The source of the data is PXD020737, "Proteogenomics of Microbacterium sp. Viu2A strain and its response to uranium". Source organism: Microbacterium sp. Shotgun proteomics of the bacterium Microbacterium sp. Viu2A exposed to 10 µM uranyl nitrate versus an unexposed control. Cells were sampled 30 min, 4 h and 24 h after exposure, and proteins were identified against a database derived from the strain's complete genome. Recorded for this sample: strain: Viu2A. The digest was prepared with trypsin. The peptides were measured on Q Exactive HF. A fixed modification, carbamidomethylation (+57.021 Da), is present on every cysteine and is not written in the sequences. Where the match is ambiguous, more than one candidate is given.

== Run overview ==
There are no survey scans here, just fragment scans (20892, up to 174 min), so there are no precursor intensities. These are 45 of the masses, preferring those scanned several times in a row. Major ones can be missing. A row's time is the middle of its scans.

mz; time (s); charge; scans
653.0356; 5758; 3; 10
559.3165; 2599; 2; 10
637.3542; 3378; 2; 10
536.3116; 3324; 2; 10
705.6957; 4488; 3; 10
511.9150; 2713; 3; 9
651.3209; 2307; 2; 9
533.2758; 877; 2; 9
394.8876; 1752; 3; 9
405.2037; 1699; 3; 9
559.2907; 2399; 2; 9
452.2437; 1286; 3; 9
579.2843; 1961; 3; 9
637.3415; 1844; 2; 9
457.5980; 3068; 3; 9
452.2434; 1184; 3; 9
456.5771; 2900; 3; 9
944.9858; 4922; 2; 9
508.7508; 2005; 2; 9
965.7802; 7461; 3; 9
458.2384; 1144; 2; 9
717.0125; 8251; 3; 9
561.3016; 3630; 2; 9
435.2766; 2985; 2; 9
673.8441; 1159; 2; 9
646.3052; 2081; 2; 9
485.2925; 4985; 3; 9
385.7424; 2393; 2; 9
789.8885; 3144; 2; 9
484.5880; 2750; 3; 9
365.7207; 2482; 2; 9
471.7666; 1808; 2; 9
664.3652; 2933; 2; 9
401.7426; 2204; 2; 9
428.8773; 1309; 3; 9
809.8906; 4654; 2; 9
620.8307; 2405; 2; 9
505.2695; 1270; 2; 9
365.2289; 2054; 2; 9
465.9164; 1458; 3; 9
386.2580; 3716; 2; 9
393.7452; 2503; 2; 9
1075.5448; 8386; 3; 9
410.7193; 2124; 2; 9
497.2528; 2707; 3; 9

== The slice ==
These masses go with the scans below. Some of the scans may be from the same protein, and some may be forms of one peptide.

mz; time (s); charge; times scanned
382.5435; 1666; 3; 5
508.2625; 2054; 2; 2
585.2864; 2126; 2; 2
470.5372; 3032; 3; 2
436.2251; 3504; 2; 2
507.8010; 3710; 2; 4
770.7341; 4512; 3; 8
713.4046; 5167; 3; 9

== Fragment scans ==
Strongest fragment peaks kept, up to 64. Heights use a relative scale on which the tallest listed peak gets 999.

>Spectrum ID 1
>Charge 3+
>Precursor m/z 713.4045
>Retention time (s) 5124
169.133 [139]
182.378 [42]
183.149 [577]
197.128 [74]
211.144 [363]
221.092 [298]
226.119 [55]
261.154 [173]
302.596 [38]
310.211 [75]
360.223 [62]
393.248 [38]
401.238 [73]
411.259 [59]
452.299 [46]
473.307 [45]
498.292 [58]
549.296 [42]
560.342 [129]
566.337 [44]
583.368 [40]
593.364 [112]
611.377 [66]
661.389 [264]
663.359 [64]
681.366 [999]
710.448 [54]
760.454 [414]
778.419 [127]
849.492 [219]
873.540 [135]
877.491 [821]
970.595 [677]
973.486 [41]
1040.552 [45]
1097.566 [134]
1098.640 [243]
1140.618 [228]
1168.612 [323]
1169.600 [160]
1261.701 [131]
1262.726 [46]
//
Annotation: 169.13 = internal PV-CO | 183.15 = internal PI-CO | 197.13 = internal PV | 211.14 = internal PI | 221.09 = internal YG | 226.12 = internal GAP | 261.15 = y2 | 310.21 = internal PIV | 360.22 = y3 | 401.24 = internal IVTS | 411.26 = internal PIVT | 452.30 = b4 | 473.31 = y4 | 498.29 = internal PIVTS | 549.30 = b10++ | 560.34 = y5 | 566.34 = b5 | 611.38 = internal PIVTSL | 661.39 = y6 | 663.36 = b6-H2O | 681.37 = b6 | 760.45 = y7 | 778.42 = b7 | 849.49 = a8 | 873.54 = y8 | 877.49 = b8 | 970.60 = y9 | 1040.55 = b9 | 1097.57 = b10 | 1098.64 = y11 | 1140.62 = a11 | 1168.61 = b11 | 1261.70 = y12
Best candidate: RPVVNDPVYGAPIVTSLVNK (prob. 0.99)

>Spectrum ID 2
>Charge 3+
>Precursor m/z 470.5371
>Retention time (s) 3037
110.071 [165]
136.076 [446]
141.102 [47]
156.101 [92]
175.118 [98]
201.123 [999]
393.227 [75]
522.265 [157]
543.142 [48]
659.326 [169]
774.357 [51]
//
Annotation: 110.07 = Imm-H | 136.08 = Imm-Y | 175.12 = y1 | 201.12 = a2 | 393.23 = y3 | 522.27 = y4 | 659.33 = y5 | 774.36 = y6
Best candidate: DIYDEDHEAFR (prob. 0.99)

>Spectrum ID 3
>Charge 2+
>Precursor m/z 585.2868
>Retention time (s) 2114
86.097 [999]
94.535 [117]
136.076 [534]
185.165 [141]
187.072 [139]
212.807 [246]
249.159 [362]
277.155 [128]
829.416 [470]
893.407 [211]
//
Annotation: 86.10 = Imm-L/I | 136.08 = Imm-Y | 249.16 = a2 | 277.16 = b2 | 829.42 = y8-CH4SO | 893.41 = y8
Best candidate: IYGGTNEIM(+15.99)R (prob. 0.60)

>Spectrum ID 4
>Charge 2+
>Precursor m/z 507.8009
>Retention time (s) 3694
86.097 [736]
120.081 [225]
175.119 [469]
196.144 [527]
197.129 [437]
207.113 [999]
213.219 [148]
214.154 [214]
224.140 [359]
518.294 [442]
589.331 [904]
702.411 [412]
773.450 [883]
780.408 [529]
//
Annotation: 86.10 = Imm-L/I | 175.12 = y1 | 214.15 = a2 | 224.14 = b2-H2O | 518.29 = y4 | 589.33 = y5 | 702.41 = y6 | 773.45 = y7
Best candidate: QLALALTER (prob. 0.99)

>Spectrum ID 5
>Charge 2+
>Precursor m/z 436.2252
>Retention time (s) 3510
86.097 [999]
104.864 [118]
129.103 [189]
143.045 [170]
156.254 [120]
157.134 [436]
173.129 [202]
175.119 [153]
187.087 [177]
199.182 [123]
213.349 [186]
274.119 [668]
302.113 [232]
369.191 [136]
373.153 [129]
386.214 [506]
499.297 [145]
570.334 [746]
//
Annotation: 86.10 = Imm-L/I | 175.12 = y1 | 274.12 = a2 | 302.11 = b2 | 369.19 = y3-NH3 | 373.15 = b3 | 386.21 = y3 | 499.30 = y4 | 570.33 = y5
Best candidate: DWAIPNR (prob. 0.99)

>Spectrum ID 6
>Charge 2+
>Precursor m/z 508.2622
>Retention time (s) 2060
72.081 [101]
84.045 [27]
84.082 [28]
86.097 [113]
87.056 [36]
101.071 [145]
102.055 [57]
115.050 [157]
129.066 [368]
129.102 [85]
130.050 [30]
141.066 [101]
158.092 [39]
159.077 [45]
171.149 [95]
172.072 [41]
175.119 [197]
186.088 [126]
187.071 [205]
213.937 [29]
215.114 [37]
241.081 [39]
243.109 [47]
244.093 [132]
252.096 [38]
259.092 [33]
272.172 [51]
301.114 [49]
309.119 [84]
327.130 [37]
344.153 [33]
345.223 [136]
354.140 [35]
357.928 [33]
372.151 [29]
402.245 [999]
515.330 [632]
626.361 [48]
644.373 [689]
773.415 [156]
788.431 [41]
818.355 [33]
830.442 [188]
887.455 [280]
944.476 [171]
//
Annotation: 84.05 = Imm-E-H2O | 86.10 = Imm-L/I | 87.06 = internal GG-CO | 101.07 = a2 | 102.06 = Imm-E | 115.05 = internal GG | 129.07 = b2 | 158.09 = a3 | 159.08 = internal GE-CO | 172.07 = internal GGG | 175.12 = y1 | 186.09 = b3 | 187.07 = internal GE | 215.11 = a4 | 241.08 = internal EE-H2O | 243.11 = b4 | 244.09 = internal GGE | 259.09 = internal EE | 301.11 = internal GGGE | 344.15 = a5 | 345.22 = y3 | 354.14 = b5-H2O | 372.15 = b5 | 402.25 = y4 | 515.33 = y5 | 626.36 = y6-H2O | 644.37 = y6 | 773.42 = y7 | 830.44 = y8 | 887.46 = y9 | 944.48 = y10
Best candidate: AGGGEELGGIR (prob. 0.99)

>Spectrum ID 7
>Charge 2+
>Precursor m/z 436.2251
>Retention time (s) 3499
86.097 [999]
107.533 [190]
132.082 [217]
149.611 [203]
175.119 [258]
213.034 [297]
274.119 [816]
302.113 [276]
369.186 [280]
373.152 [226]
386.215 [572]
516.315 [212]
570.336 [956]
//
Same precursor as scan 5 and at about the same time. Recurring here: scan 5's b2, b3, y1, y3 and y5.
Annotation: 86.10 = Imm-L/I | 175.12 = y1 | 274.12 = a2 | 302.11 = b2 | 369.19 = y3-NH3 | 373.15 = b3 | 386.22 = y3 | 570.34 = y5
Best candidate: DWAIPNR (prob. 0.98)

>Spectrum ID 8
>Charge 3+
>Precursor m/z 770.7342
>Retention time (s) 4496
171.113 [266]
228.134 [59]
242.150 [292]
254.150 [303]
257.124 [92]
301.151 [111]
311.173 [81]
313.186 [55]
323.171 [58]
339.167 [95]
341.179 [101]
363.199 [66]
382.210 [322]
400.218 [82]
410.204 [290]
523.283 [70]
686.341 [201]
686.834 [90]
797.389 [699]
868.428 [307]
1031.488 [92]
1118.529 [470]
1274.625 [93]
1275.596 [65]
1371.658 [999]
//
Annotation: none
Best candidate: unidentified

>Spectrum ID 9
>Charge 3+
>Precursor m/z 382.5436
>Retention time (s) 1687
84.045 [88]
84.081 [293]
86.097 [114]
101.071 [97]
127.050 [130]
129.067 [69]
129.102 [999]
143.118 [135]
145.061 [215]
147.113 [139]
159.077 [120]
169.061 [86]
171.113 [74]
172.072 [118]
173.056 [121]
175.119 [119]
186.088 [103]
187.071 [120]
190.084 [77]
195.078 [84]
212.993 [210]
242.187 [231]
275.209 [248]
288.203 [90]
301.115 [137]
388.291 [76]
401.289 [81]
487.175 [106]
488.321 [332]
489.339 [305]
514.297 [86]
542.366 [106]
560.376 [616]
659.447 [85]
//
Annotation: 84.05 = Imm-Q-NH3 | 84.08 = Imm-K-NH3 | 86.10 = Imm-L/I | 101.07 = Imm-Q | 129.10 = y1-H2O | 145.06 = a2 | 147.11 = y1 | 173.06 = b2 | 275.21 = y2 | 301.12 = b3 | 388.29 = y3 | 487.18 = b5 | 489.34 = y4 | 542.37 = y5-H2O | 560.38 = y5 | 659.45 = y6
Best candidate: N(+0.98)GQDAVATLKK (prob. 0.95)

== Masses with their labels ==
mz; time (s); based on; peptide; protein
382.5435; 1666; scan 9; N(+0.98)GQDAVATLKK; rpsG
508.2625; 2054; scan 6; AGGGEELGGIR; paaZ
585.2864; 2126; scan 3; IYGGTNEIM(+15.99)R (uncertain); Acyl-CoA dehydrogenase (A0AAD3ZY67), if the peptide is right
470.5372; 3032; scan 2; DIYDEDHEAFR; Acyl-CoA dehydrogenase (A0AAD3ZY67)
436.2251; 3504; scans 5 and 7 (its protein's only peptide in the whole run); DWAIPNR; Nucleotidyltransferase (A0ACD4B7N9) (rests on one peptide)
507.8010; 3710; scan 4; QLALALTER; paaZ
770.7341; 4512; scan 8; no label; -
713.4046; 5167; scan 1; RPVVNDPVYGAPIVTSLVNK; rpsG

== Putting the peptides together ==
- Scans 1 and 9: 2 peptides of 30S ribosomal protein S7 (rpsG, A0ACD4B4C4, Microbacterium maritypicum). These scans cover residues 10-29 and 54-64 of its 156 residues.
- Scans 4 and 6: 2 peptides of Phenylacetic acid degradation bifunctional protein PaaZ (paaZ, A0AAD3X1Q4, Microbacterium maritypicum). These scans cover residues 73-81 and 492-502 of its 693 residues.